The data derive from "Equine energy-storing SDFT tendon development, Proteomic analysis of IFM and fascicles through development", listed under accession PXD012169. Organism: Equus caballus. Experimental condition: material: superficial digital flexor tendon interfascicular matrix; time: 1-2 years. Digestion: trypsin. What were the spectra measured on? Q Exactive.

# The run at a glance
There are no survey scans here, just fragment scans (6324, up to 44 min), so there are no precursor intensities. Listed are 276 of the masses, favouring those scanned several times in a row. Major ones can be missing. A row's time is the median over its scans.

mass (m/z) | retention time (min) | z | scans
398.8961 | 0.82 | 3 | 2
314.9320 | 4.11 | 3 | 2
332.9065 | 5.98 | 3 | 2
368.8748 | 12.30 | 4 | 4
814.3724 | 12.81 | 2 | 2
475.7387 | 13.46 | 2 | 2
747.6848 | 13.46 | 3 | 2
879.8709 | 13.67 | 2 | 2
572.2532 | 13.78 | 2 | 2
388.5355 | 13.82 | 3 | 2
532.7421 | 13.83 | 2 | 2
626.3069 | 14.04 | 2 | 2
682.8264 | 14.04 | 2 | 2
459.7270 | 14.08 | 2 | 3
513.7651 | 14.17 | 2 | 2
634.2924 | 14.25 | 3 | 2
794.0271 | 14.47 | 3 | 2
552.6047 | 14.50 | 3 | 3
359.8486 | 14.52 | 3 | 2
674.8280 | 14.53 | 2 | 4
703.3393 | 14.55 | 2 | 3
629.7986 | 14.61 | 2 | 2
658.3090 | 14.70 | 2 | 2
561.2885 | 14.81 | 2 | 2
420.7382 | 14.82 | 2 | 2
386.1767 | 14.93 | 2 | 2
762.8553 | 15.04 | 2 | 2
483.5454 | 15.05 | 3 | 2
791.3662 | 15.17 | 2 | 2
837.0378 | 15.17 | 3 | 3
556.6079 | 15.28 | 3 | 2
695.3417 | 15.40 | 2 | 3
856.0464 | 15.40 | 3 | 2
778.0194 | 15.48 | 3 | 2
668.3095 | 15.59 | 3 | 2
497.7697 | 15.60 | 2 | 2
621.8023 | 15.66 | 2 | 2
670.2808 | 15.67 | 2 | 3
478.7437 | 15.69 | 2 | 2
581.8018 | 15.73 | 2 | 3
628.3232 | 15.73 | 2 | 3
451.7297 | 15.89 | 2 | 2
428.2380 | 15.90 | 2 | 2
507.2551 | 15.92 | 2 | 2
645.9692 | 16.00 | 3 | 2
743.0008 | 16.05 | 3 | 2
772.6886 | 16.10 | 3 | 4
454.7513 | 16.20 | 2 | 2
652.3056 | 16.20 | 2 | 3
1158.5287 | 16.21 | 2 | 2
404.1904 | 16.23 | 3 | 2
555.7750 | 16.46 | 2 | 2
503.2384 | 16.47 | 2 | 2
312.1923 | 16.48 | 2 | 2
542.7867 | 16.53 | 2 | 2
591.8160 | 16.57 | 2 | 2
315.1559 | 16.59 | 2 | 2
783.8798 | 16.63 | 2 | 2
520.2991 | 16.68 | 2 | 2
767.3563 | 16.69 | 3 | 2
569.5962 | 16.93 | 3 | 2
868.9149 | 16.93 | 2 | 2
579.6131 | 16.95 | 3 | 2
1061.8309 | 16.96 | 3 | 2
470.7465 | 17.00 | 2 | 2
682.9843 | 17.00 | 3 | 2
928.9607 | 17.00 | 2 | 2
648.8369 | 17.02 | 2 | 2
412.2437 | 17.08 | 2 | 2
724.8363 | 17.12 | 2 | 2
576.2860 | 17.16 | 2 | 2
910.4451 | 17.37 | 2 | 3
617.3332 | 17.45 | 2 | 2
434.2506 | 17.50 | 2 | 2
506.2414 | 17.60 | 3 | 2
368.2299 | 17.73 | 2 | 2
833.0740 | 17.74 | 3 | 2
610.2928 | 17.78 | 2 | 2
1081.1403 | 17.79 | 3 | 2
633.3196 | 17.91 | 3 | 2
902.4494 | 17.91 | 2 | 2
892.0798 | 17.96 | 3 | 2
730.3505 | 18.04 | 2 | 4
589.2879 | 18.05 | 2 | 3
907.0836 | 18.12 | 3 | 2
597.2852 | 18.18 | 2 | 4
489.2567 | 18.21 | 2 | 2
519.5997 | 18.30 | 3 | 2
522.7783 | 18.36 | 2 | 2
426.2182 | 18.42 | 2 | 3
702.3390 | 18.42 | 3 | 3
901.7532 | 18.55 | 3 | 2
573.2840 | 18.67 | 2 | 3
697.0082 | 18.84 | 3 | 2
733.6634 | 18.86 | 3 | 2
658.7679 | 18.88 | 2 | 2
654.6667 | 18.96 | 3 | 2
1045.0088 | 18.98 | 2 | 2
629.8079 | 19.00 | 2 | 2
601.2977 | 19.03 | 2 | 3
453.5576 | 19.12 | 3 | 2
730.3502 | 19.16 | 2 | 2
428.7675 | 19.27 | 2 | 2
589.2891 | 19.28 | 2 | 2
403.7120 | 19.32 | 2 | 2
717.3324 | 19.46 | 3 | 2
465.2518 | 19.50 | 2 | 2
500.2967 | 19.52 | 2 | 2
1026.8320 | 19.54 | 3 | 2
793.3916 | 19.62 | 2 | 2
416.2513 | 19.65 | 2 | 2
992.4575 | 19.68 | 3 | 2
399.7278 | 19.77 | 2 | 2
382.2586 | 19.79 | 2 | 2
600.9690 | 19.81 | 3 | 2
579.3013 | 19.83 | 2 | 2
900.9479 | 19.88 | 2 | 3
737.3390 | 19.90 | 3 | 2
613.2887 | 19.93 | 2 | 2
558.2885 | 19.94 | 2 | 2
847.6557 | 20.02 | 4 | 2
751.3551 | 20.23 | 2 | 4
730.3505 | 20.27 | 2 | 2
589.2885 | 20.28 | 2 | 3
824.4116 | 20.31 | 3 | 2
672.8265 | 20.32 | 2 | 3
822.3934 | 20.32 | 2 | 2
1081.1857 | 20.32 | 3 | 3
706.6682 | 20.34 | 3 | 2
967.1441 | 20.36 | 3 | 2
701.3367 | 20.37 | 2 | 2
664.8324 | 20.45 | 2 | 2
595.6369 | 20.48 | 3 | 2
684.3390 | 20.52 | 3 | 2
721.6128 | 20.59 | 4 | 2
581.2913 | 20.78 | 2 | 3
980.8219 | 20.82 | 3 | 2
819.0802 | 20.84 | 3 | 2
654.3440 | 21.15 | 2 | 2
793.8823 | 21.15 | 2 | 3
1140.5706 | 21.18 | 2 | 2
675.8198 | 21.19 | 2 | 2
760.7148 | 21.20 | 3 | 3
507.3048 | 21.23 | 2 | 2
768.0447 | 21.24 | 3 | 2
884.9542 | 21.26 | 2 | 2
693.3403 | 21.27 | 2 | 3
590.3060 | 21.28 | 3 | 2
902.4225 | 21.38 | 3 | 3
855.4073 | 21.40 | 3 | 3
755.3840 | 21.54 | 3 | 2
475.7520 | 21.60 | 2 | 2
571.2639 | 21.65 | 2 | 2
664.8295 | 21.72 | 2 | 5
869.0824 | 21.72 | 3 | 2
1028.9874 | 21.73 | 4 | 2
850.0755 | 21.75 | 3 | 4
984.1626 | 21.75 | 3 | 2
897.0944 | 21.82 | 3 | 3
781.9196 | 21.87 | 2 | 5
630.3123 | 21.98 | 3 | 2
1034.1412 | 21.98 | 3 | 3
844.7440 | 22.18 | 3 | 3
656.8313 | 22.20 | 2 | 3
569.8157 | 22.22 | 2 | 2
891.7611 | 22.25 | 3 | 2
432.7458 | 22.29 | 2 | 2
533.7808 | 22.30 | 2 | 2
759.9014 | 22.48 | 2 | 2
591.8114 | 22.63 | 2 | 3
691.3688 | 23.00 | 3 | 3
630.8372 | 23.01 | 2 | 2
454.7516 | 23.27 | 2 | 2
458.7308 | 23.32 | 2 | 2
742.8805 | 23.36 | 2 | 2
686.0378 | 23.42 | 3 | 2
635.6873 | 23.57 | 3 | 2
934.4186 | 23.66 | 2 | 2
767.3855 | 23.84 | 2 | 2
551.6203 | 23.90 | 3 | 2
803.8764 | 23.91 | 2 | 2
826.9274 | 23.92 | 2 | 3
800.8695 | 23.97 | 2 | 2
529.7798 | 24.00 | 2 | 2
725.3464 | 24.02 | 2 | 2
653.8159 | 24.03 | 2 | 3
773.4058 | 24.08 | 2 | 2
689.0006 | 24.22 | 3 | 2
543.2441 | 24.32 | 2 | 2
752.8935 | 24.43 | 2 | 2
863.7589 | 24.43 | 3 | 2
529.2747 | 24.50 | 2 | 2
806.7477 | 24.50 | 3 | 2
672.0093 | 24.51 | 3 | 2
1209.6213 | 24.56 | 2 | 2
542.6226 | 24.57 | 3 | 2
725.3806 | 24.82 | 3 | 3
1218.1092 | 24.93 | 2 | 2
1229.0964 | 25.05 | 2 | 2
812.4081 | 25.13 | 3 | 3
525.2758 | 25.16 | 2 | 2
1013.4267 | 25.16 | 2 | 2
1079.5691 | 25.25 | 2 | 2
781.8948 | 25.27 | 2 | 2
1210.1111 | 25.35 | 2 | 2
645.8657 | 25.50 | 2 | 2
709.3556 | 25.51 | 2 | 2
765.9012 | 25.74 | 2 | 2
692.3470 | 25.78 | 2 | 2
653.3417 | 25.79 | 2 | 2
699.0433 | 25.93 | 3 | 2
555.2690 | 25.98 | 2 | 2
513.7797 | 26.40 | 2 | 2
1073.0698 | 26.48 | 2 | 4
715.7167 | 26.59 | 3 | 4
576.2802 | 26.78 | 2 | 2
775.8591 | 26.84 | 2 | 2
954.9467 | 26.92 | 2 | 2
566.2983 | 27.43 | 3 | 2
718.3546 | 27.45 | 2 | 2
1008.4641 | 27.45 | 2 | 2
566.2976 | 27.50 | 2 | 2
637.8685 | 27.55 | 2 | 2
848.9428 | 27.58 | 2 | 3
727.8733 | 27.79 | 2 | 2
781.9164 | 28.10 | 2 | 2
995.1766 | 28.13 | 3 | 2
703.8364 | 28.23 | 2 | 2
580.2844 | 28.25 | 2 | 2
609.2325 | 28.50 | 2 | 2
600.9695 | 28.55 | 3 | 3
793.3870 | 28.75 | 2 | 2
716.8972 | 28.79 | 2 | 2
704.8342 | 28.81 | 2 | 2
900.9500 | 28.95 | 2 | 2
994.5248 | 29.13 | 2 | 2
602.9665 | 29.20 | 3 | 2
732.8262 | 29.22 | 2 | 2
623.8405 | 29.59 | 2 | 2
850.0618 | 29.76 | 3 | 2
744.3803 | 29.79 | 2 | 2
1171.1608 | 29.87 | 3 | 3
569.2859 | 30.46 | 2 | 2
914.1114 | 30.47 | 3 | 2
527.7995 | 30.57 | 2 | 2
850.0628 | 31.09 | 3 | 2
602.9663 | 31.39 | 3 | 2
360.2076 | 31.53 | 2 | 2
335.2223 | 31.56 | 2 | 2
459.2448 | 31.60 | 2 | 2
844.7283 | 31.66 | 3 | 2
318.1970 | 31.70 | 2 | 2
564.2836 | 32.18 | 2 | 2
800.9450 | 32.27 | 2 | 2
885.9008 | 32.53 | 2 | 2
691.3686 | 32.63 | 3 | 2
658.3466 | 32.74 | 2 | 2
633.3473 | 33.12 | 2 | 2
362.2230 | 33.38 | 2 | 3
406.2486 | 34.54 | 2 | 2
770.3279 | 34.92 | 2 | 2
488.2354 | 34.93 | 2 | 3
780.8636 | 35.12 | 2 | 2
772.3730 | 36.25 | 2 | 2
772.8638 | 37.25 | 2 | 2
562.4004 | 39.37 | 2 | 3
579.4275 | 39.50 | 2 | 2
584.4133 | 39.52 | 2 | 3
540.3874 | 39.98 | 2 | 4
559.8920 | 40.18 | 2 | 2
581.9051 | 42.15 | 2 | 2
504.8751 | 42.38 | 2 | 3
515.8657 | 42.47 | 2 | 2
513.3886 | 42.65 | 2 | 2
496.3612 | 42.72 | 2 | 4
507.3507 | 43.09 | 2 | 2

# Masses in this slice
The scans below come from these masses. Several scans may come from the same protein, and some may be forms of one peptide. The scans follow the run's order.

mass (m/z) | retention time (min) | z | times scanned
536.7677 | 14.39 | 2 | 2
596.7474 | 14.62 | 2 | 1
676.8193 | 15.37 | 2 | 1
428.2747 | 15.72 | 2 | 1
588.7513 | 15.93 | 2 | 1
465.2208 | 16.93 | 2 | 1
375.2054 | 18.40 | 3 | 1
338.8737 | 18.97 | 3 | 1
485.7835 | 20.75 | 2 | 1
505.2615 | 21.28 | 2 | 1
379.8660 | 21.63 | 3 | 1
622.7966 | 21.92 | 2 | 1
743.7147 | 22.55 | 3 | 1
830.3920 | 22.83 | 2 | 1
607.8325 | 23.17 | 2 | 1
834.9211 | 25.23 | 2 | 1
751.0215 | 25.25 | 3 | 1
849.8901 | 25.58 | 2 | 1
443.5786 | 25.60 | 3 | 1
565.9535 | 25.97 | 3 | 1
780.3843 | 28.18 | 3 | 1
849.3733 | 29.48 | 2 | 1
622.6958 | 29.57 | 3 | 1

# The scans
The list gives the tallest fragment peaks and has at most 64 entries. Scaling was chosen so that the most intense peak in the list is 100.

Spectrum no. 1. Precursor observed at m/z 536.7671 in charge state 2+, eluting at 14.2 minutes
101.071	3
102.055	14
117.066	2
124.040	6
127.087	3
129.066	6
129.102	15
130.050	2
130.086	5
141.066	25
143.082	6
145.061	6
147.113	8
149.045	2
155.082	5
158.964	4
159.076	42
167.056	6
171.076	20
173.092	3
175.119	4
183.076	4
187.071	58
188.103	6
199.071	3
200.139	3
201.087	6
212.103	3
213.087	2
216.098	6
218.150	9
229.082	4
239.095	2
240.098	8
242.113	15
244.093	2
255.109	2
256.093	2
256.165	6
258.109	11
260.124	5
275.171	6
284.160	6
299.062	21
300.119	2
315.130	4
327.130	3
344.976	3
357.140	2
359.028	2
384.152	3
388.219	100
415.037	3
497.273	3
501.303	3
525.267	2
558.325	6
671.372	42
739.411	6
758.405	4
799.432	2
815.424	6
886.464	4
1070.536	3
Rank 1: none found

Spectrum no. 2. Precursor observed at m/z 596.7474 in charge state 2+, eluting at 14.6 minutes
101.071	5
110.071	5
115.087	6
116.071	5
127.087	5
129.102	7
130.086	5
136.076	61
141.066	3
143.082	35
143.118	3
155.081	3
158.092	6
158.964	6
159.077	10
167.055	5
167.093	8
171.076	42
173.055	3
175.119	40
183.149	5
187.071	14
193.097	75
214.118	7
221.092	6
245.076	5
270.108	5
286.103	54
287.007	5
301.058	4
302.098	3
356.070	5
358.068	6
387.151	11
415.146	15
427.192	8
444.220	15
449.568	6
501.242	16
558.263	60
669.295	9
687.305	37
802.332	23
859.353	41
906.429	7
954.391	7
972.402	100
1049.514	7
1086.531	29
Rank 1: GYP[Oxidation]GDEGGPGDR, fairly high, 90%
From: Collagen alpha-3(VI) chain (COL6A3, A0A5F5PTP6)
Labelled peaks: 127.087 -> int(GP-CO), 136.076 -> imm. Y, 143.082 -> int(P[Oxidation]G-CO), 155.081 -> int(GP), 158.092 -> y1-NH3, 159.077 -> int(EG-CO), 171.076 -> int(P[Oxidation]G), 173.055 -> int(GD), 175.119 -> y1, 187.071 -> int(EG), 193.097 -> a2, 221.092 -> b2, 245.076 -> int(DE), 270.108 -> int(PGD), 286.103 -> int(P[Oxidation]GD), 302.098 -> int(GDE), 415.146 -> int(P[Oxidation]GDE), 427.192 -> y4-NH3, 444.220 -> y4, 501.242 -> y5, 558.263 -> y6, 669.295 -> y7-H2O, 687.305 -> y7, 802.332 -> y8, 859.353 -> y9, 954.391 -> y10-H2O, 972.402 -> y10

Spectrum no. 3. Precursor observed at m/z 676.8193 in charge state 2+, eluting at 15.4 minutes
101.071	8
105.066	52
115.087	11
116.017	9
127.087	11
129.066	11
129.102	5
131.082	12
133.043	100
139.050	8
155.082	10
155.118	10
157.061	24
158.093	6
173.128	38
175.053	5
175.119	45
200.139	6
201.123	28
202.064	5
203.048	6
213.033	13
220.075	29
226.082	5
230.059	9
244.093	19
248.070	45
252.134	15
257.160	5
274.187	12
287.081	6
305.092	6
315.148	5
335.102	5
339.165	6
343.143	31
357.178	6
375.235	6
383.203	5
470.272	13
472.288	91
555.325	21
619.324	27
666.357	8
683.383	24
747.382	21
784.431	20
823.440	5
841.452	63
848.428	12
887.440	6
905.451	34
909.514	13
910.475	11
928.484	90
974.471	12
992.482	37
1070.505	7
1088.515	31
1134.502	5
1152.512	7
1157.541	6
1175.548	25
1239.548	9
Rank 1: ISC[Carbamidomethyl]SGTQM[Oxidation]PTVR, high, 99%
From: Collagen alpha-3(VI) chain (COL6A3, A0A5F5PTP6)
Labelled peaks: 101.071 -> imm. Q, 133.043 -> imm. C(cam), 158.093 -> y1-NH3, 173.128 -> a2, 175.119 -> y1, 201.123 -> b2, 257.160 -> y2-NH3, 274.187 -> y2, 287.081 -> int(C[Carbamidomethyl]SG-H2O), 305.092 -> int(C[Carbamidomethyl]SG), 335.102 -> int(SC[Carbamidomethyl]S), 343.143 -> b3-H2O, 375.235 -> y3, 472.288 -> y4, 555.325 -> y5-CH4SO, 619.324 -> y5, 683.383 -> y6-CH4SO, 747.382 -> y6, 784.431 -> y7-CH4SO, 841.452 -> y8-CH4SO, 848.428 -> y7, 887.440 -> y8-H2O, 905.451 -> y8, 928.484 -> y9-CH4SO, 974.471 -> y9-H2O, 992.482 -> y9, 1088.515 -> y10-CH4SO, 1134.502 -> y10-H2O, 1152.512 -> y10, 1175.548 -> y11-CH4SO, 1239.548 -> y11

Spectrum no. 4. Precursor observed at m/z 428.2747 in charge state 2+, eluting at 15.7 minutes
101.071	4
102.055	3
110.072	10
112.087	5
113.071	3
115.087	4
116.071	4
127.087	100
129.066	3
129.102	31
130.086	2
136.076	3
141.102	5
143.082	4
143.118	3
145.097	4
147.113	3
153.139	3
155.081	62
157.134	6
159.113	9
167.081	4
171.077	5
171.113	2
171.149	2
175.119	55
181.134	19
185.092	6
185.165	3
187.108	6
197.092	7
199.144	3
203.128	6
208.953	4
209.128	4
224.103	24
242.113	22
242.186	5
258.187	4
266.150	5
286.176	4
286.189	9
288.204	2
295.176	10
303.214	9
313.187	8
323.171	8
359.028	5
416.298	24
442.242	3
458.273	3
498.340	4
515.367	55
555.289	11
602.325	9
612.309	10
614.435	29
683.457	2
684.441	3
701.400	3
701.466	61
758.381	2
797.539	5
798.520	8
Rank 1: GPSVVLKR, high, 99%
From: Collagen alpha-3(VI) chain (COL6A3, A0A5F5PTP6)
Labelled peaks: 112.087 -> imm. R-NH3, 127.087 -> a2, 155.081 -> b2, 159.113 -> int(SV-CO), 167.081 -> int(PS-H2O), 171.149 -> int(VV-CO), 175.119 -> y1, 185.092 -> int(PS), 187.108 -> int(SV), 199.144 -> int(VV), 224.103 -> b3-H2O, 242.113 -> b3, 242.186 -> int(LK), 258.187 -> y4^2, 286.176 -> int(SVV), 286.189 -> y2-NH3, 303.214 -> y2, 323.171 -> b4-H2O, 416.298 -> y3, 498.340 -> y4-NH3, 515.367 -> y4, 614.435 -> y5, 683.457 -> y6-H2O, 684.441 -> y6-NH3, 701.466 -> y6, 798.520 -> y7

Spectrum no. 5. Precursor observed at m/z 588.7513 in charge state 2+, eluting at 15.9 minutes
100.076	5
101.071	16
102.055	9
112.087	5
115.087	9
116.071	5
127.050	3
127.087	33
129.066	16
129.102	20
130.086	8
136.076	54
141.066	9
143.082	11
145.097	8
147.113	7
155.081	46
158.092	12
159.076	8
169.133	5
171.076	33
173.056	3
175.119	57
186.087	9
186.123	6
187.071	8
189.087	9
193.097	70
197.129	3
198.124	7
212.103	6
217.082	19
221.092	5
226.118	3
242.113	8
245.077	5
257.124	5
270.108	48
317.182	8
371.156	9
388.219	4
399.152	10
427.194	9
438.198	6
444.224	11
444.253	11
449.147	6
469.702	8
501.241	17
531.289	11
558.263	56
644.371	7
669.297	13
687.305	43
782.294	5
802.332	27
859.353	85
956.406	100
Relative to scan 2, the neutral mass is about 15.99 Da lighter. Shared peaks include that scan's b2, y1, y4, y5, y6, y7, y8 and y9. Moved by the same mass: that scan's y10 to 956.406.
Rank 1: GYPGDEGGPGDR, high, 99%
From: Collagen alpha-3(VI) chain (COL6A3, A0A5F5PTP6)
Labelled peaks: 102.055 -> imm. E, 112.087 -> imm. R-NH3, 127.087 -> int(PG-CO), 136.076 -> imm. Y, 155.081 -> int(PG), 158.092 -> y1-NH3, 159.076 -> int(EG-CO), 173.056 -> int(GD), 175.119 -> y1, 187.071 -> int(EG), 193.097 -> a2, 212.103 -> int(GGP), 217.082 -> int(DE-CO), 221.092 -> b2, 245.077 -> int(DE), 270.108 -> int(PGD), 399.152 -> int(PGDE), 427.194 -> y4-NH3, 444.224 -> y4, 469.702 -> y10-H2O^2, 501.241 -> y5, 558.263 -> y6, 669.297 -> y7-H2O, 687.305 -> y7, 802.332 -> y8, 859.353 -> y9, 956.406 -> y10

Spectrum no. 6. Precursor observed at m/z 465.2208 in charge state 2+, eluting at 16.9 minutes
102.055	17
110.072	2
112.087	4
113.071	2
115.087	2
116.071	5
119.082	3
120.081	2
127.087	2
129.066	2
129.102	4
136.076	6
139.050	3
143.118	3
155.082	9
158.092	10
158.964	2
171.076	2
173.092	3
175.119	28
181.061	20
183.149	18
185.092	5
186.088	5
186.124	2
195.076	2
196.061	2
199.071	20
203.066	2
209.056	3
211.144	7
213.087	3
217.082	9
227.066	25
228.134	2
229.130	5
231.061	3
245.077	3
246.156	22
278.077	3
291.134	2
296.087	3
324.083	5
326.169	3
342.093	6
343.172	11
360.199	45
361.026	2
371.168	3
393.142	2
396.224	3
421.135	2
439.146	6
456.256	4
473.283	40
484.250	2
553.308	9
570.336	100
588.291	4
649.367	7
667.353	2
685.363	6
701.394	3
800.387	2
Rank 1: EDDPLNAR, high, 99%
From: Collagen alpha-2(VI) chain (COL6A2, A0A9L0T114)
Labelled peaks: 102.055 -> a1, 112.087 -> imm. R-NH3, 158.092 -> y1-NH3, 175.119 -> y1, 183.149 -> int(PL-CO), 185.092 -> int(DP-CO), 186.088 -> int(NA), 203.066 -> int(DD-CO), 211.144 -> int(PL), 213.087 -> int(DP), 217.082 -> a2, 227.066 -> b2-H2O, 228.134 -> int(LN), 229.130 -> y2-NH3, 231.061 -> int(DD), 245.077 -> b2, 246.156 -> y2, 326.169 -> int(DPL), 342.093 -> b3-H2O, 343.172 -> y3-NH3, 360.199 -> y3, 396.224 -> int(PLNA), 439.146 -> b4-H2O, 456.256 -> y4-NH3, 473.283 -> y4, 553.308 -> y5-NH3, 570.336 -> y5, 667.353 -> y6-H2O, 685.363 -> y6, 800.387 -> y7

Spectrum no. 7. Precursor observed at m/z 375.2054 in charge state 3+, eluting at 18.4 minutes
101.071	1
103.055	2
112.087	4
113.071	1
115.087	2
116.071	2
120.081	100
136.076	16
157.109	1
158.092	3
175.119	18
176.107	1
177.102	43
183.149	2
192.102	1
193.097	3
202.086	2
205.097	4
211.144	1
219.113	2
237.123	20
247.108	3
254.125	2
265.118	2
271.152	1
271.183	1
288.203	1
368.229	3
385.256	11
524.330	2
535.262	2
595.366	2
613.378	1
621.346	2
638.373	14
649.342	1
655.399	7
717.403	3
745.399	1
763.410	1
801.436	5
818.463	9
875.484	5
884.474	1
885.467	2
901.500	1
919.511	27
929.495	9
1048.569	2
Rank 1: GFTYNRPLR, high, 99%
From: Collagen alpha-3(VI) chain (COL6A3, A0A5F5PTP6)
Labelled peaks: 112.087 -> imm. R-NH3, 120.081 -> imm. F, 136.076 -> imm. Y, 157.109 -> y1-H2O, 158.092 -> y1-NH3, 175.119 -> y1, 177.102 -> a2, 183.149 -> int(PL-CO), 205.097 -> b2, 211.144 -> int(PL), 237.123 -> int(TY-CO), 247.108 -> int(TY-H2O), 265.118 -> int(TY), 271.152 -> int(NR), 271.183 -> y4^2, 288.203 -> y2, 368.229 -> y3-NH3, 385.256 -> y3, 524.330 -> y4-NH3, 535.262 -> int(TYNR), 638.373 -> y5-NH3, 655.399 -> y5, 801.436 -> y6-NH3, 818.463 -> y6, 901.500 -> y7-H2O, 919.511 -> y7, 1048.569 -> y8-H2O

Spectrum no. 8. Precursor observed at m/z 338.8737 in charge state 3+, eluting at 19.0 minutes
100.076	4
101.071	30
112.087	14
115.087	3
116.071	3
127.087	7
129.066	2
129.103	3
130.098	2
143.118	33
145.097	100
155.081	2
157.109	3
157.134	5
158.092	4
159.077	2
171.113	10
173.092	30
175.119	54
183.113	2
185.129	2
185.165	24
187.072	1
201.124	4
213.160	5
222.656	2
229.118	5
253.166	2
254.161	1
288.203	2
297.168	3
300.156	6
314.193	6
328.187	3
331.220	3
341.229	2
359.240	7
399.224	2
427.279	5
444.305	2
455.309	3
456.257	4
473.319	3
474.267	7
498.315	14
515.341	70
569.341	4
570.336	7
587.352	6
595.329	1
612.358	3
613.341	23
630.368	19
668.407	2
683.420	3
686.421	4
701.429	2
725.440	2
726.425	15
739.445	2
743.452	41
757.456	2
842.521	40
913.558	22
Rank 1: TAVLDAIRR, high, 99%
From: Collagen alpha-3(VI) chain (COL6A3, A0A5F5PTP6)
Labelled peaks: 112.087 -> imm. R-NH3, 143.118 -> int(AV-CO), 145.097 -> a2, 155.081 -> b2-H2O, 157.109 -> y1-H2O, 157.134 -> int(AI-CO), 158.092 -> y1-NH3, 159.077 -> int(DA-CO), 171.113 -> int(AV), 173.092 -> b2, 175.119 -> y1, 185.129 -> int(AI), 185.165 -> int(VL-CO), 187.072 -> int(DA), 201.124 -> int(LD-CO), 213.160 -> int(VL), 222.656 -> y3^2, 229.118 -> int(LD), 300.156 -> int(LDA), 314.193 -> y2-NH3, 328.187 -> int(VLD), 331.220 -> y2, 341.229 -> int(AIR), 399.224 -> int(AVLD), 427.279 -> y3-NH3, 444.305 -> y3, 456.257 -> int(DAIR), 498.315 -> y4-NH3, 515.341 -> y4, 612.358 -> y5-H2O, 613.341 -> y5-NH3, 630.368 -> y5, 725.440 -> y6-H2O, 726.425 -> y6-NH3, 743.452 -> y6, 842.521 -> y7, 913.558 -> y8

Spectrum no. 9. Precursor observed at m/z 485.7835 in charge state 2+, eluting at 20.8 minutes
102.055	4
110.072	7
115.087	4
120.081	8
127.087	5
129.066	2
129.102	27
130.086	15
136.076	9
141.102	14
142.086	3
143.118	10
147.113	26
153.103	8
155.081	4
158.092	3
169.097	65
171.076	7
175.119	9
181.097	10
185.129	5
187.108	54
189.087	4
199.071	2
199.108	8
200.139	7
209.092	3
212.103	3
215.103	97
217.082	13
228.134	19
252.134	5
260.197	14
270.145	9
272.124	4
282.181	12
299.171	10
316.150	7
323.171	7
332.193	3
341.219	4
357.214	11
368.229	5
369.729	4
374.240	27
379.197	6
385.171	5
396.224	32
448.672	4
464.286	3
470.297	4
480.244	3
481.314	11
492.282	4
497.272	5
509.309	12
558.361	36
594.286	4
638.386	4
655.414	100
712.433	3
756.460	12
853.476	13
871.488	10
Rank 1: VDTPALNLK, high, 99%
From: Collagen alpha-3(VI) chain (COL6A3, A0A5F5PTP6)
Labelled peaks: 129.102 -> y1-H2O, 130.086 -> y1-NH3, 141.102 -> int(PA-CO), 147.113 -> y1, 169.097 -> int(PA), 181.097 -> int(TP-H2O), 185.129 -> int(AL), 187.108 -> a2, 189.087 -> int(DT-CO), 199.071 -> int(DT-H2O), 199.108 -> int(TP), 200.139 -> int(LN-CO), 215.103 -> b2, 217.082 -> int(DT), 228.134 -> int(LN), 252.134 -> int(TPA-H2O), 260.197 -> y2, 270.145 -> int(TPA), 282.181 -> int(PAL), 299.171 -> int(ALN), 316.150 -> b3, 341.219 -> int(LNL), 357.214 -> y3-NH3, 369.729 -> y7-H2O^2, 374.240 -> y3, 385.171 -> int(DTPA), 396.224 -> int(PALN), 470.297 -> y4-NH3, 509.309 -> int(PALNL), 558.361 -> y5, 638.386 -> y6-NH3, 655.414 -> y6, 756.460 -> y7, 853.476 -> y8-H2O, 871.488 -> y8

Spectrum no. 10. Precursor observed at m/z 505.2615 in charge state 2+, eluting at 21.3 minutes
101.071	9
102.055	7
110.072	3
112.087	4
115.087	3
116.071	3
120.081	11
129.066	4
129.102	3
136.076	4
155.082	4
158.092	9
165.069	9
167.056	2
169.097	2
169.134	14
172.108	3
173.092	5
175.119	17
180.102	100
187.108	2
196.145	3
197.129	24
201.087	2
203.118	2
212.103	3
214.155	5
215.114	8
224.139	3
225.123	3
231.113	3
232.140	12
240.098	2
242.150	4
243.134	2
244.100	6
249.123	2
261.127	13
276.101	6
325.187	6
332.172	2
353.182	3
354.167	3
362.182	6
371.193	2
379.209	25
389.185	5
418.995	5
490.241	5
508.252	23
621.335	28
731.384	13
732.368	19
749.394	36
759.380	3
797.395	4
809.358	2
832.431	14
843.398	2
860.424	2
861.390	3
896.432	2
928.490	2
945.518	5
Rank 1: LM[Oxidation]QLEFGR, high, 99%
From: Collagen alpha-3(VI) chain (COL6A3, A0A5F5PTP6)
Labelled peaks: 101.071 -> imm. Q, 102.055 -> imm. E, 112.087 -> imm. R-NH3, 120.081 -> imm. F, 158.092 -> y1-NH3, 175.119 -> y1, 197.129 -> b2-CH4SO, 214.155 -> int(QL-CO), 215.114 -> y2-NH3, 225.123 -> int(LE-H2O), 232.140 -> y2, 242.150 -> int(QL), 243.134 -> int(LE), 261.127 -> b2, 276.101 -> int(M[Oxidation]Q), 325.187 -> b3-CH4SO, 353.182 -> int(QLE-H2O), 362.182 -> y3-NH3, 371.193 -> int(QLE), 379.209 -> y3, 389.185 -> b3, 490.241 -> y4-H2O, 508.252 -> y4, 621.335 -> y5, 731.384 -> y6-H2O, 732.368 -> y6-NH3, 749.394 -> y6, 832.431 -> y7-CH4SO, 896.432 -> y7

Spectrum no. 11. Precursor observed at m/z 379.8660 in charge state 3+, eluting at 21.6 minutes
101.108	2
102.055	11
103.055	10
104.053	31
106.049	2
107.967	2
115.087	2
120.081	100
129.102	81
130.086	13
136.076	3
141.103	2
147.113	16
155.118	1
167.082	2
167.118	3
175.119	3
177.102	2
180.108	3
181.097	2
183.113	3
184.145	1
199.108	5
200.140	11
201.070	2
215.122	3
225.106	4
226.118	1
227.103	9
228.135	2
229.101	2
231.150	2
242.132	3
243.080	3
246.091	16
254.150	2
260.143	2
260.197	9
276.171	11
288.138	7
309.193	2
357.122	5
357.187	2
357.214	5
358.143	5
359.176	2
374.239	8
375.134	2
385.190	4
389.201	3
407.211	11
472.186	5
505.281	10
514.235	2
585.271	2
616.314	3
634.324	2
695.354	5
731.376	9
Rank 1: FKMPEMNLK, low, 50%; or FKMPEMNIK, low, 50%
The sequence fits with Ile and with Leu.
From: AHNAK nucleoprotein (AHNAK, A0A3Q2HJF2)
Labelled peaks for the leading candidate: 101.108 -> imm. K, 102.055 -> imm. E, 104.053 -> imm. M, 120.081 -> imm. F, 129.102 -> y1-H2O, 130.086 -> y1-NH3, 147.113 -> y1, 199.108 -> int(PE-CO), 200.140 -> int(NL-CO), 227.103 -> int(PE), 228.135 -> int(NL), 229.101 -> int(MP), 246.091 -> int(MN), 260.143 -> int(KM), 260.197 -> y2, 276.171 -> b2, 357.122 -> int(EMN-H2O), 357.187 -> y6-H2O^2, 357.214 -> y3-NH3, 358.143 -> int(MPE), 359.176 -> int(MNL), 374.239 -> y3, 375.134 -> int(EMN), 389.201 -> b3-H2O, 407.211 -> b3, 472.186 -> int(PEMN), 505.281 -> y4, 585.271 -> int(PEMNL), 616.314 -> y5-H2O, 634.324 -> y5, 731.376 -> y6

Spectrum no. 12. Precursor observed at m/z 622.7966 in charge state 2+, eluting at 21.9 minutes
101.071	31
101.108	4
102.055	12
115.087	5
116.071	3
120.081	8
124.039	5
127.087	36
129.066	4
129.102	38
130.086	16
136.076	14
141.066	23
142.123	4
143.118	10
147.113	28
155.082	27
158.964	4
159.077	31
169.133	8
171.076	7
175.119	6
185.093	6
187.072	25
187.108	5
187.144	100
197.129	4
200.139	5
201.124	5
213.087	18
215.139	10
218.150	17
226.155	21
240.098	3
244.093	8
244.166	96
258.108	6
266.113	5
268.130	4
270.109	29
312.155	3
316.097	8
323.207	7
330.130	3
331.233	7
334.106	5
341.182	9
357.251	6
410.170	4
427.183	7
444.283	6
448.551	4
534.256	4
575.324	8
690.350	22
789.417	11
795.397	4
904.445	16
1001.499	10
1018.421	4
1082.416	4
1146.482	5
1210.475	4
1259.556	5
Rank 1: GEGPDVDMSLPK, high, 99%
From: AHNAK nucleoprotein (AHNAK, A0A3Q2HJF2)
Labelled peaks: 101.108 -> imm. K, 102.055 -> imm. E, 129.102 -> y1-H2O, 130.086 -> y1-NH3, 147.113 -> y1, 159.077 -> a2, 187.072 -> b2, 226.155 -> y2-H2O, 244.093 -> b3, 244.166 -> y2, 270.109 -> int(GPD), 312.155 -> int(PDV), 316.097 -> int(DMS-H2O), 330.130 -> int(DVD), 334.106 -> int(DMS), 357.251 -> y3, 427.183 -> int(PDVD), 444.283 -> y4, 575.324 -> y5, 690.350 -> y6, 789.417 -> y7, 904.445 -> y8, 1001.499 -> y9

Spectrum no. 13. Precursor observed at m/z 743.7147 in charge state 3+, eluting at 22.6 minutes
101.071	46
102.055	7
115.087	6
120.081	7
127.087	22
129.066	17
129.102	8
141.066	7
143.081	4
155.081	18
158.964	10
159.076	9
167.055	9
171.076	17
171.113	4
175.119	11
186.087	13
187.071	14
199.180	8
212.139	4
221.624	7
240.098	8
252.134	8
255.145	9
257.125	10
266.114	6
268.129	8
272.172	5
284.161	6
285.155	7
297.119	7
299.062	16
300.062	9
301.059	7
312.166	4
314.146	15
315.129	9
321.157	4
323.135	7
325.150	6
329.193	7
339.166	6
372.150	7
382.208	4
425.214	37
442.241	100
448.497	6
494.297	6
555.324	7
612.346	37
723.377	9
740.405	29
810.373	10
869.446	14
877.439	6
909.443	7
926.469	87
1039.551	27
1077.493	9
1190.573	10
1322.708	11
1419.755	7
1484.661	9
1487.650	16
Rank 1: GAQGPPGSTGPP[Oxidation]GLIGEQGIP[Oxidation]GPR, medium, 70%
From: Collagen alpha-3(VI) chain (COL6A3, A0A5F5PTP6), if the peptide is right
Labelled peaks: 101.071 -> a2, 102.055 -> imm. E, 127.087 -> int(GP-CO), 129.066 -> b2, 141.066 -> int(TG-H2O), 143.081 -> int(P[Oxidation]G-CO), 155.081 -> int(GP), 159.076 -> int(TG), 171.076 -> int(P[Oxidation]G), 171.113 -> int(GL), 175.119 -> y1, 186.087 -> int(QG), 187.071 -> int(GE), 221.624 -> y4^2, 240.098 -> b3-NH3, 252.134 -> int(GPP), 255.145 -> y2-NH3, 257.125 -> b3, 268.129 -> int(GPP[Oxidation]), 272.172 -> y2, 284.161 -> int(P[Oxidation]GL), 297.119 -> b4-NH3, 312.166 -> y3-NH3, 314.146 -> b4, 315.129 -> int(GEQ), 325.150 -> int(GPP[Oxidation]G), 329.193 -> y3, 339.166 -> int(PPGS), 372.150 -> int(GEQG), 425.214 -> y4-NH3, 442.241 -> y4, 494.297 -> int(PP[Oxidation]GLI), 555.324 -> y5, 612.346 -> y6, 723.377 -> y7-NH3, 740.405 -> y7, 810.373 -> b10, 869.446 -> y8, 909.443 -> y9-NH3, 926.469 -> y9, 1039.551 -> y10, 1077.493 -> b13, 1190.573 -> b14, 1322.708 -> y13, 1419.755 -> y14

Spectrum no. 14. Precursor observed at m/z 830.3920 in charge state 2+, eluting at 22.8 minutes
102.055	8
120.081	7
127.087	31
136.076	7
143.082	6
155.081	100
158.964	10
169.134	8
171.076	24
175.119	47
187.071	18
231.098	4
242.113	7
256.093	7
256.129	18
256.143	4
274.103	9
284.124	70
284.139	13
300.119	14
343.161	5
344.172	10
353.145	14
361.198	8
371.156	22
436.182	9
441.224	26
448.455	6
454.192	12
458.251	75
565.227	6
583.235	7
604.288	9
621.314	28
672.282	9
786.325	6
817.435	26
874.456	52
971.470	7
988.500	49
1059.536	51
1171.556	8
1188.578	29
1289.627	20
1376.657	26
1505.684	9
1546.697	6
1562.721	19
Rank 1: PGESTEANGPVYPWR, high, 99%
From: Cartilage intermediate layer protein 2 (CILP2, F7CCP9)
Labelled peaks: 102.055 -> imm. E, 127.087 -> a2, 136.076 -> imm. Y, 155.081 -> b2, 175.119 -> y1, 187.071 -> int(GE), 231.098 -> int(TE), 256.093 -> int(GES-H2O), 256.129 -> a3, 256.143 -> int(PW-CO), 274.103 -> int(GES), 284.124 -> b3, 284.139 -> int(PW), 343.161 -> a4, 344.172 -> y2-NH3, 353.145 -> b4-H2O, 361.198 -> y2, 371.156 -> b4, 441.224 -> y3-NH3, 454.192 -> b5-H2O, 458.251 -> y3, 583.235 -> b6-H2O, 604.288 -> y4-NH3, 621.314 -> y4, 672.282 -> b7, 786.325 -> b8, 817.435 -> y6, 874.456 -> y7, 971.470 -> y8-NH3, 988.500 -> y8, 1059.536 -> y9, 1171.556 -> y10-NH3, 1188.578 -> y10, 1289.627 -> y11, 1376.657 -> y12, 1562.721 -> y14

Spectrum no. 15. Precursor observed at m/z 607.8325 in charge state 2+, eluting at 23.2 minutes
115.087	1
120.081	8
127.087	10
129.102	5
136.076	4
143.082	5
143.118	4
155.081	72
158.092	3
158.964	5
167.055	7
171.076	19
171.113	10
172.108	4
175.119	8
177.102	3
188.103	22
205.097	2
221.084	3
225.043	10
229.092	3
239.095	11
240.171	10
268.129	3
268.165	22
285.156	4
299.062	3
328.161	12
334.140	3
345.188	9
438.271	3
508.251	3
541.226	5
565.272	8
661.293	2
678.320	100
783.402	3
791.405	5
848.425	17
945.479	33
Rank 1: LGVPGLP[Oxidation]GYP[Oxidation]GR, medium, 75%
From: Collagen type V alpha 1 chain (COL5A1, A0A5F5PRZ7), if the peptide is right
Labelled peaks: 127.087 -> int(PG-CO), 136.076 -> imm. Y, 143.082 -> int(P[Oxidation]G-CO), 143.118 -> a2, 155.081 -> int(PG), 158.092 -> y1-NH3, 171.076 -> int(P[Oxidation]G), 171.113 -> b2, 175.119 -> y1, 268.165 -> int(PGL), 328.161 -> y3-NH3, 334.140 -> int(P[Oxidation]GY), 345.188 -> y3, 508.251 -> y4, 565.272 -> y5, 661.293 -> y6-NH3, 678.320 -> y6, 791.405 -> y7, 848.425 -> y8, 945.479 -> y9

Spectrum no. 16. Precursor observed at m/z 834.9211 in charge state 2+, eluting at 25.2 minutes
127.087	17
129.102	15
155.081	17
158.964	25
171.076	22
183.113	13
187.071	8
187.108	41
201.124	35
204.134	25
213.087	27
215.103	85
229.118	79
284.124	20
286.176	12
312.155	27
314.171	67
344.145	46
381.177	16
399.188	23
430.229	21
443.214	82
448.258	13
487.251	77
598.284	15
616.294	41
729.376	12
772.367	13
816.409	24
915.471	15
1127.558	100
Rank 1: VDVEVPDVSIEGPEGK, high, 99%
From: AHNAK nucleoprotein (AHNAK, A0A3Q2HJF2)
Labelled peaks: 127.087 -> int(GP-CO), 129.102 -> y1-H2O, 155.081 -> int(GP), 183.113 -> int(SI-H2O), 187.071 -> int(EG), 187.108 -> a2, 201.124 -> int(SI), 204.134 -> y2, 213.087 -> int(PD), 215.103 -> b2, 229.118 -> int(VE), 284.124 -> int(EGP), 286.176 -> a3, 312.155 -> int(VPD), 314.171 -> b3, 344.145 -> int(DVE), 399.188 -> int(PDVS), 430.229 -> y4, 443.214 -> b4, 487.251 -> y5, 598.284 -> y6-H2O, 616.294 -> y6, 729.376 -> y7, 816.409 -> y8, 915.471 -> y9, 1127.558 -> y11

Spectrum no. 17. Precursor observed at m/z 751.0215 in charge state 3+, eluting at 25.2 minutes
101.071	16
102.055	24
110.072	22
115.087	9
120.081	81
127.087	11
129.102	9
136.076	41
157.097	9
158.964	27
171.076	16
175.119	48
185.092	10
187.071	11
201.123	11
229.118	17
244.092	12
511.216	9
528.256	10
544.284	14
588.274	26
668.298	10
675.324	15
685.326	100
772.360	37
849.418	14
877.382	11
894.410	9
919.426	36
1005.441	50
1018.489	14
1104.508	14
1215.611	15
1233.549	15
Rank 1: YGGLHFSDQVEVFSPPNSDR, high, 99%
From: Collagen alpha-2(VI) chain (COL6A2, A0A9L0T114)
Labelled peaks: 101.071 -> imm. Q, 102.055 -> imm. E, 110.072 -> imm. H, 120.081 -> imm. F, 136.076 -> imm. Y, 157.097 -> int(SP-CO), 175.119 -> y1, 185.092 -> int(SP), 201.123 -> int(VE-CO), 229.118 -> int(VE), 244.092 -> int(DQ), 511.216 -> int(PPNSD), 528.256 -> b5, 588.274 -> y5, 668.298 -> y6-NH3, 675.324 -> b6, 685.326 -> y6, 772.360 -> y7, 877.382 -> b8, 919.426 -> y8, 1005.441 -> b9, 1018.489 -> y9, 1104.508 -> b10, 1233.549 -> b11

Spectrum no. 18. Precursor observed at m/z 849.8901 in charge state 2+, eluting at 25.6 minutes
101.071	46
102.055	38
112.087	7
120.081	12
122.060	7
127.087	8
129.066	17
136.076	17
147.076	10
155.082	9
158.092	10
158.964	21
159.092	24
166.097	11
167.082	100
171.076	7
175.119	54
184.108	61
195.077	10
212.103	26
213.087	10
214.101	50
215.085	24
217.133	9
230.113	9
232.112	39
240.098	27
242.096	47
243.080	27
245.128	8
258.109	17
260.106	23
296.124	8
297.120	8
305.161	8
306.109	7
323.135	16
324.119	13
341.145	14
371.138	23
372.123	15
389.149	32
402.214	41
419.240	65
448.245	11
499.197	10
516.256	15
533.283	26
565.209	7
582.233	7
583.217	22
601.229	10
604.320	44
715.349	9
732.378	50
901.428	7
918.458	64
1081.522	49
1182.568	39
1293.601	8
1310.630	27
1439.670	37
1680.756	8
Rank 1: QMEQTYWQANPFR, high, 99%
From: Cartilage oligomeric matrix protein (COMP, F6U3D3)
Labelled peaks: 101.071 -> a1, 102.055 -> imm. E, 112.087 -> imm. R-NH3, 120.081 -> imm. F, 136.076 -> imm. Y, 158.092 -> y1-NH3, 159.092 -> imm. W, 175.119 -> y1, 184.108 -> int(NP-CO), 212.103 -> int(NP), 217.133 -> int(PF-CO), 230.113 -> int(QT), 232.112 -> a2, 240.098 -> int(EQ-H2O), 242.096 -> b2-H2O, 243.080 -> b2-NH3, 245.128 -> int(PF), 258.109 -> int(EQ), 260.106 -> b2, 305.161 -> y2-NH3, 371.138 -> b3-H2O, 372.123 -> b3-NH3, 389.149 -> b3, 402.214 -> y3-NH3, 419.240 -> y3, 499.197 -> b4-H2O, 516.256 -> y4-NH3, 533.283 -> y4, 601.229 -> b5-NH3, 604.320 -> y5, 715.349 -> y6-NH3, 732.378 -> y6, 901.428 -> y7-NH3, 918.458 -> y7, 1081.522 -> y8, 1182.568 -> y9, 1293.601 -> y10-NH3, 1310.630 -> y10, 1439.670 -> y11

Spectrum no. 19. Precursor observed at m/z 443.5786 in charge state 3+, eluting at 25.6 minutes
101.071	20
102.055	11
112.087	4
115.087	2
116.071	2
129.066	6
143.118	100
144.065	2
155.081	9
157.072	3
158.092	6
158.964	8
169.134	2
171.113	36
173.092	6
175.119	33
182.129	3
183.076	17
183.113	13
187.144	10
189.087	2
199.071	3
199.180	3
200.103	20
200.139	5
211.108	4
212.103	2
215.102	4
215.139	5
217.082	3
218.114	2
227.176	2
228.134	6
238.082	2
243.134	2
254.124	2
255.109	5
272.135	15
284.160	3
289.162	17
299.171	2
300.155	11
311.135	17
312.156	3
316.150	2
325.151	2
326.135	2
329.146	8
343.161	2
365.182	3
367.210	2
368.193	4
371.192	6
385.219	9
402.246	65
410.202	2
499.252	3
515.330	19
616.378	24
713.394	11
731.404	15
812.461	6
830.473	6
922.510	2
Rank 1: GLEAQVDTILNR, high, 99%
From: Collagen alpha-3(VI) chain (COL6A3, A0A5F5PTP6)
Labelled peaks: 101.071 -> imm. Q, 102.055 -> imm. E, 112.087 -> imm. R-NH3, 143.118 -> a2, 158.092 -> y1-NH3, 171.113 -> b2, 175.119 -> y1, 187.144 -> int(TI-CO), 189.087 -> int(DT-CO), 199.071 -> int(DT-H2O), 199.180 -> int(IL-CO), 200.103 -> int(AQ), 200.139 -> int(QV-CO), 215.102 -> int(VD), 215.139 -> int(TI), 217.082 -> int(DT), 227.176 -> int(IL), 228.134 -> int(QV), 243.134 -> int(LE), 272.135 -> y2-NH3, 289.162 -> y2, 299.171 -> int(AQV), 300.155 -> b3, 311.135 -> int(EAQ-H2O), 316.150 -> int(VDT), 329.146 -> int(EAQ), 343.161 -> int(QVD), 371.192 -> b4, 385.219 -> y3-NH3, 402.246 -> y3, 499.252 -> b5, 515.330 -> y4, 616.378 -> y5, 713.394 -> y6-H2O, 731.404 -> y6, 812.461 -> y7-H2O, 830.473 -> y7

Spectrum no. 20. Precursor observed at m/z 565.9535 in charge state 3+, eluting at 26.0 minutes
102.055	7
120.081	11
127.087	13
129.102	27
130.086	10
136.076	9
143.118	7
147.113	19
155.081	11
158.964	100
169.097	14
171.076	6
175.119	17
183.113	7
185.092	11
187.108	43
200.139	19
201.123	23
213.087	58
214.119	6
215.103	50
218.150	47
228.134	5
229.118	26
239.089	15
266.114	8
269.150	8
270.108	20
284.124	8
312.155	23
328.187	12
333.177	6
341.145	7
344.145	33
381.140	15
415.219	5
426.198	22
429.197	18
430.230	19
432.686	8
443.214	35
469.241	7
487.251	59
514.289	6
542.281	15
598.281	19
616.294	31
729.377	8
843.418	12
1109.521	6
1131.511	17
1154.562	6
Rank 1: VDIDVPDVNIEGPDAK, high, 99%
From: AHNAK nucleoprotein (AHNAK, A0A3Q2HJF2)
Labelled peaks: 102.055 -> imm. E, 127.087 -> int(GP-CO), 129.102 -> y1-H2O, 130.086 -> y1-NH3, 147.113 -> y1, 155.081 -> int(GP), 185.092 -> int(PD-CO), 187.108 -> a2, 200.139 -> y2-H2O, 201.123 -> y2-NH3, 213.087 -> int(PD), 214.119 -> int(VN), 215.103 -> b2, 218.150 -> y2, 228.134 -> int(NI), 229.118 -> int(DI), 266.114 -> int(EGP-H2O), 270.108 -> int(GPD), 284.124 -> int(EGP), 312.155 -> int(DVP), 328.187 -> b3, 333.177 -> y3, 341.145 -> int(GPDA), 344.145 -> int(DID), 415.219 -> a4, 426.198 -> int(PDVN), 430.230 -> y4, 443.214 -> b4, 469.241 -> y5-H2O, 487.251 -> y5, 514.289 -> a5, 542.281 -> b5, 598.281 -> y6-H2O, 616.294 -> y6, 729.377 -> y7, 843.418 -> y8, 1154.562 -> y11

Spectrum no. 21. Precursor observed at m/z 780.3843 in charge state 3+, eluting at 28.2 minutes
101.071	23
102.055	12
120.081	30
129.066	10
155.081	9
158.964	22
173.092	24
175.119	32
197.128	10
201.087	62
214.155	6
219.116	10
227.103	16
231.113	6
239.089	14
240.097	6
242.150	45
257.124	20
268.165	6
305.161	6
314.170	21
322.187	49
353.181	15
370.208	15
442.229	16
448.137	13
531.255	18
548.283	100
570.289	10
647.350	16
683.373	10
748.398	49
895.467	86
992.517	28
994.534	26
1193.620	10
Rank 1: AELQQIATNDNM[Oxidation]VFTVPEFR, high, 99%
From: Collagen alpha-3(VI) chain (COL6A3, A0A5F5PTP6)
Labelled peaks: 101.071 -> imm. Q, 102.055 -> imm. E, 120.081 -> imm. F, 173.092 -> a2, 175.119 -> y1, 197.128 -> int(VP), 201.087 -> b2, 214.155 -> int(LQ-CO), 227.103 -> int(PE), 242.150 -> int(LQ), 257.124 -> int(QQ), 305.161 -> y2-NH3, 314.170 -> b3, 322.187 -> y2, 370.208 -> int(LQQ), 442.229 -> b4, 531.255 -> y4-NH3, 548.283 -> y4, 570.289 -> b5, 647.350 -> y5, 683.373 -> b6, 748.398 -> y6, 895.467 -> y7, 994.534 -> y8

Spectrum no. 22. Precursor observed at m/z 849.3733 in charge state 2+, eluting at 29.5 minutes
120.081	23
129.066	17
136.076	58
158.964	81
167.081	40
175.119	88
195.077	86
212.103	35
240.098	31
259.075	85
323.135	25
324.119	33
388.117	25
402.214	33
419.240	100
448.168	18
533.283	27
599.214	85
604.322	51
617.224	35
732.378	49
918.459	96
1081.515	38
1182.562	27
Compared with scan 18, the neutral mass is about 1.03 Da lighter. The peaks in common include scan 18's y1, y3, y4, y5, y6, y7, y8 and y9. Moved by the same mass: that scan's b2 to 259.075, b3 to 388.117.
Rank 1: [Gln->pyro-Glu]-QM[Oxidation]EQTYWQANPFR, high, 99%
From: Cartilage oligomeric matrix protein (COMP, F6U3D3)
Labelled peaks: 120.081 -> imm. F, 136.076 -> imm. Y, 175.119 -> y1, 195.077 -> b2-CH4SO, 212.103 -> int(NP), 259.075 -> b2, 324.119 -> b3-CH4SO, 388.117 -> b3, 402.214 -> y3-NH3, 419.240 -> y3, 533.283 -> y4, 599.214 -> b5-H2O, 604.322 -> y5, 617.224 -> b5, 732.378 -> y6, 918.459 -> y7, 1081.515 -> y8, 1182.562 -> y9

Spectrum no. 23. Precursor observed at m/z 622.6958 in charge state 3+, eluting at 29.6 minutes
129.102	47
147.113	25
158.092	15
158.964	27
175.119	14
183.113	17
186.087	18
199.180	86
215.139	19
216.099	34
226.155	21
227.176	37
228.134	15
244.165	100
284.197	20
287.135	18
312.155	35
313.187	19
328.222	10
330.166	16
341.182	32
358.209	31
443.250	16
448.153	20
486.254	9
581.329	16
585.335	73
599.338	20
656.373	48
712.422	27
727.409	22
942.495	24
Rank 1: LLGVDTLLVTNAAGGLNPK, high, 99%
From: Purine nucleoside phosphorylase (LOC100072592, F7AZD1)
Labelled peaks: 129.102 -> y1-H2O, 147.113 -> y1, 158.092 -> int(NA-CO), 186.087 -> int(NA), 199.180 -> a2, 215.139 -> int(TL), 216.099 -> int(TN), 226.155 -> y2-H2O, 227.176 -> b2, 228.134 -> int(LN), 244.165 -> y2, 284.197 -> b3, 287.135 -> int(TNA), 312.155 -> int(DTL-H2O), 328.222 -> int(TLL), 330.166 -> int(DTL), 341.182 -> y3-NH3, 358.209 -> y3, 443.250 -> int(DTLL), 581.329 -> b6-H2O, 585.335 -> y6, 599.338 -> b6, 656.373 -> y7, 712.422 -> b7, 727.409 -> y8, 942.495 -> y10

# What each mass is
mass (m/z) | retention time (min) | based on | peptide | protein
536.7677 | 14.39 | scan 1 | unknown | -
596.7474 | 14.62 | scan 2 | GYP[Oxidation]GDEGGPGDR | COL6A3
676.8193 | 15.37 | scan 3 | ISC[Carbamidomethyl]SGTQM[Oxidation]PTVR | COL6A3
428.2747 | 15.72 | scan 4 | GPSVVLKR | COL6A3
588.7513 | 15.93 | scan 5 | GYPGDEGGPGDR | COL6A3
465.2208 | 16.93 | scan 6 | EDDPLNAR | COL6A2
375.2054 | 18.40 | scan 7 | GFTYNRPLR | COL6A3
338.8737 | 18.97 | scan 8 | TAVLDAIRR | COL6A3
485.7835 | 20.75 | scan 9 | VDTPALNLK | COL6A3
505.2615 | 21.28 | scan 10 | LM[Oxidation]QLEFGR | COL6A3
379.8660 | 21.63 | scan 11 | FKMPEMNLK (I or L uncertain) | AHNAK
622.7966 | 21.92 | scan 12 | GEGPDVDMSLPK | AHNAK
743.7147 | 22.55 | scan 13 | GAQGPPGSTGPP[Oxidation]GLIGEQGIP[Oxidation]GPR (uncertain) | COL6A3, if the peptide is right
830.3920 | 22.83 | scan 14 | PGESTEANGPVYPWR | CILP2
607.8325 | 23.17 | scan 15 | LGVPGLP[Oxidation]GYP[Oxidation]GR (uncertain) | COL5A1, if the peptide is right
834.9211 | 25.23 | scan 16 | VDVEVPDVSIEGPEGK | AHNAK
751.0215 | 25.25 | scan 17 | YGGLHFSDQVEVFSPPNSDR | COL6A2
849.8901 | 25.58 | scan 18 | QMEQTYWQANPFR | COMP
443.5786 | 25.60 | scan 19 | GLEAQVDTILNR | COL6A3
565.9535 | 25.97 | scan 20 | VDIDVPDVNIEGPDAK | AHNAK
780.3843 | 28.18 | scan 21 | AELQQIATNDNM[Oxidation]VFTVPEFR | COL6A3
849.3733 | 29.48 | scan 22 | [Gln->pyro-Glu]-QM[Oxidation]EQTYWQANPFR | COMP
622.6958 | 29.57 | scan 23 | LLGVDTLLVTNAAGGLNPK | Purine nucleoside phosphorylase (F7AZD1)

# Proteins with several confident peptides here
- Scans 2, 3, 4, 5, 7, 8, 9, 10, 19 and 21: 9 peptides of Collagen alpha-3(VI) chain (COL6A3, A0A5F5PTP6). These scans cover residues 493-512, 1062-1070, 1256-1263, 1603-1611, 1963-1974, 1981-1992, 2097-2113 and 2168-2179 of its 3273 residues. Scan 13 may belong here too.
- Scans 6 and 17: 2 peptides of Collagen alpha-2(VI) chain (COL6A2, A0A9L0T114). These scans cover residues 92-111 and 864-871 of its 1014 residues.
- Scans 11, 12, 16 and 20: 4 peptides of AHNAK nucleoprotein (AHNAK, A0A3Q2HJF2). These scans cover residues 643-654, 806-814, 913-928 and 3047-3062 of its 5885 residues.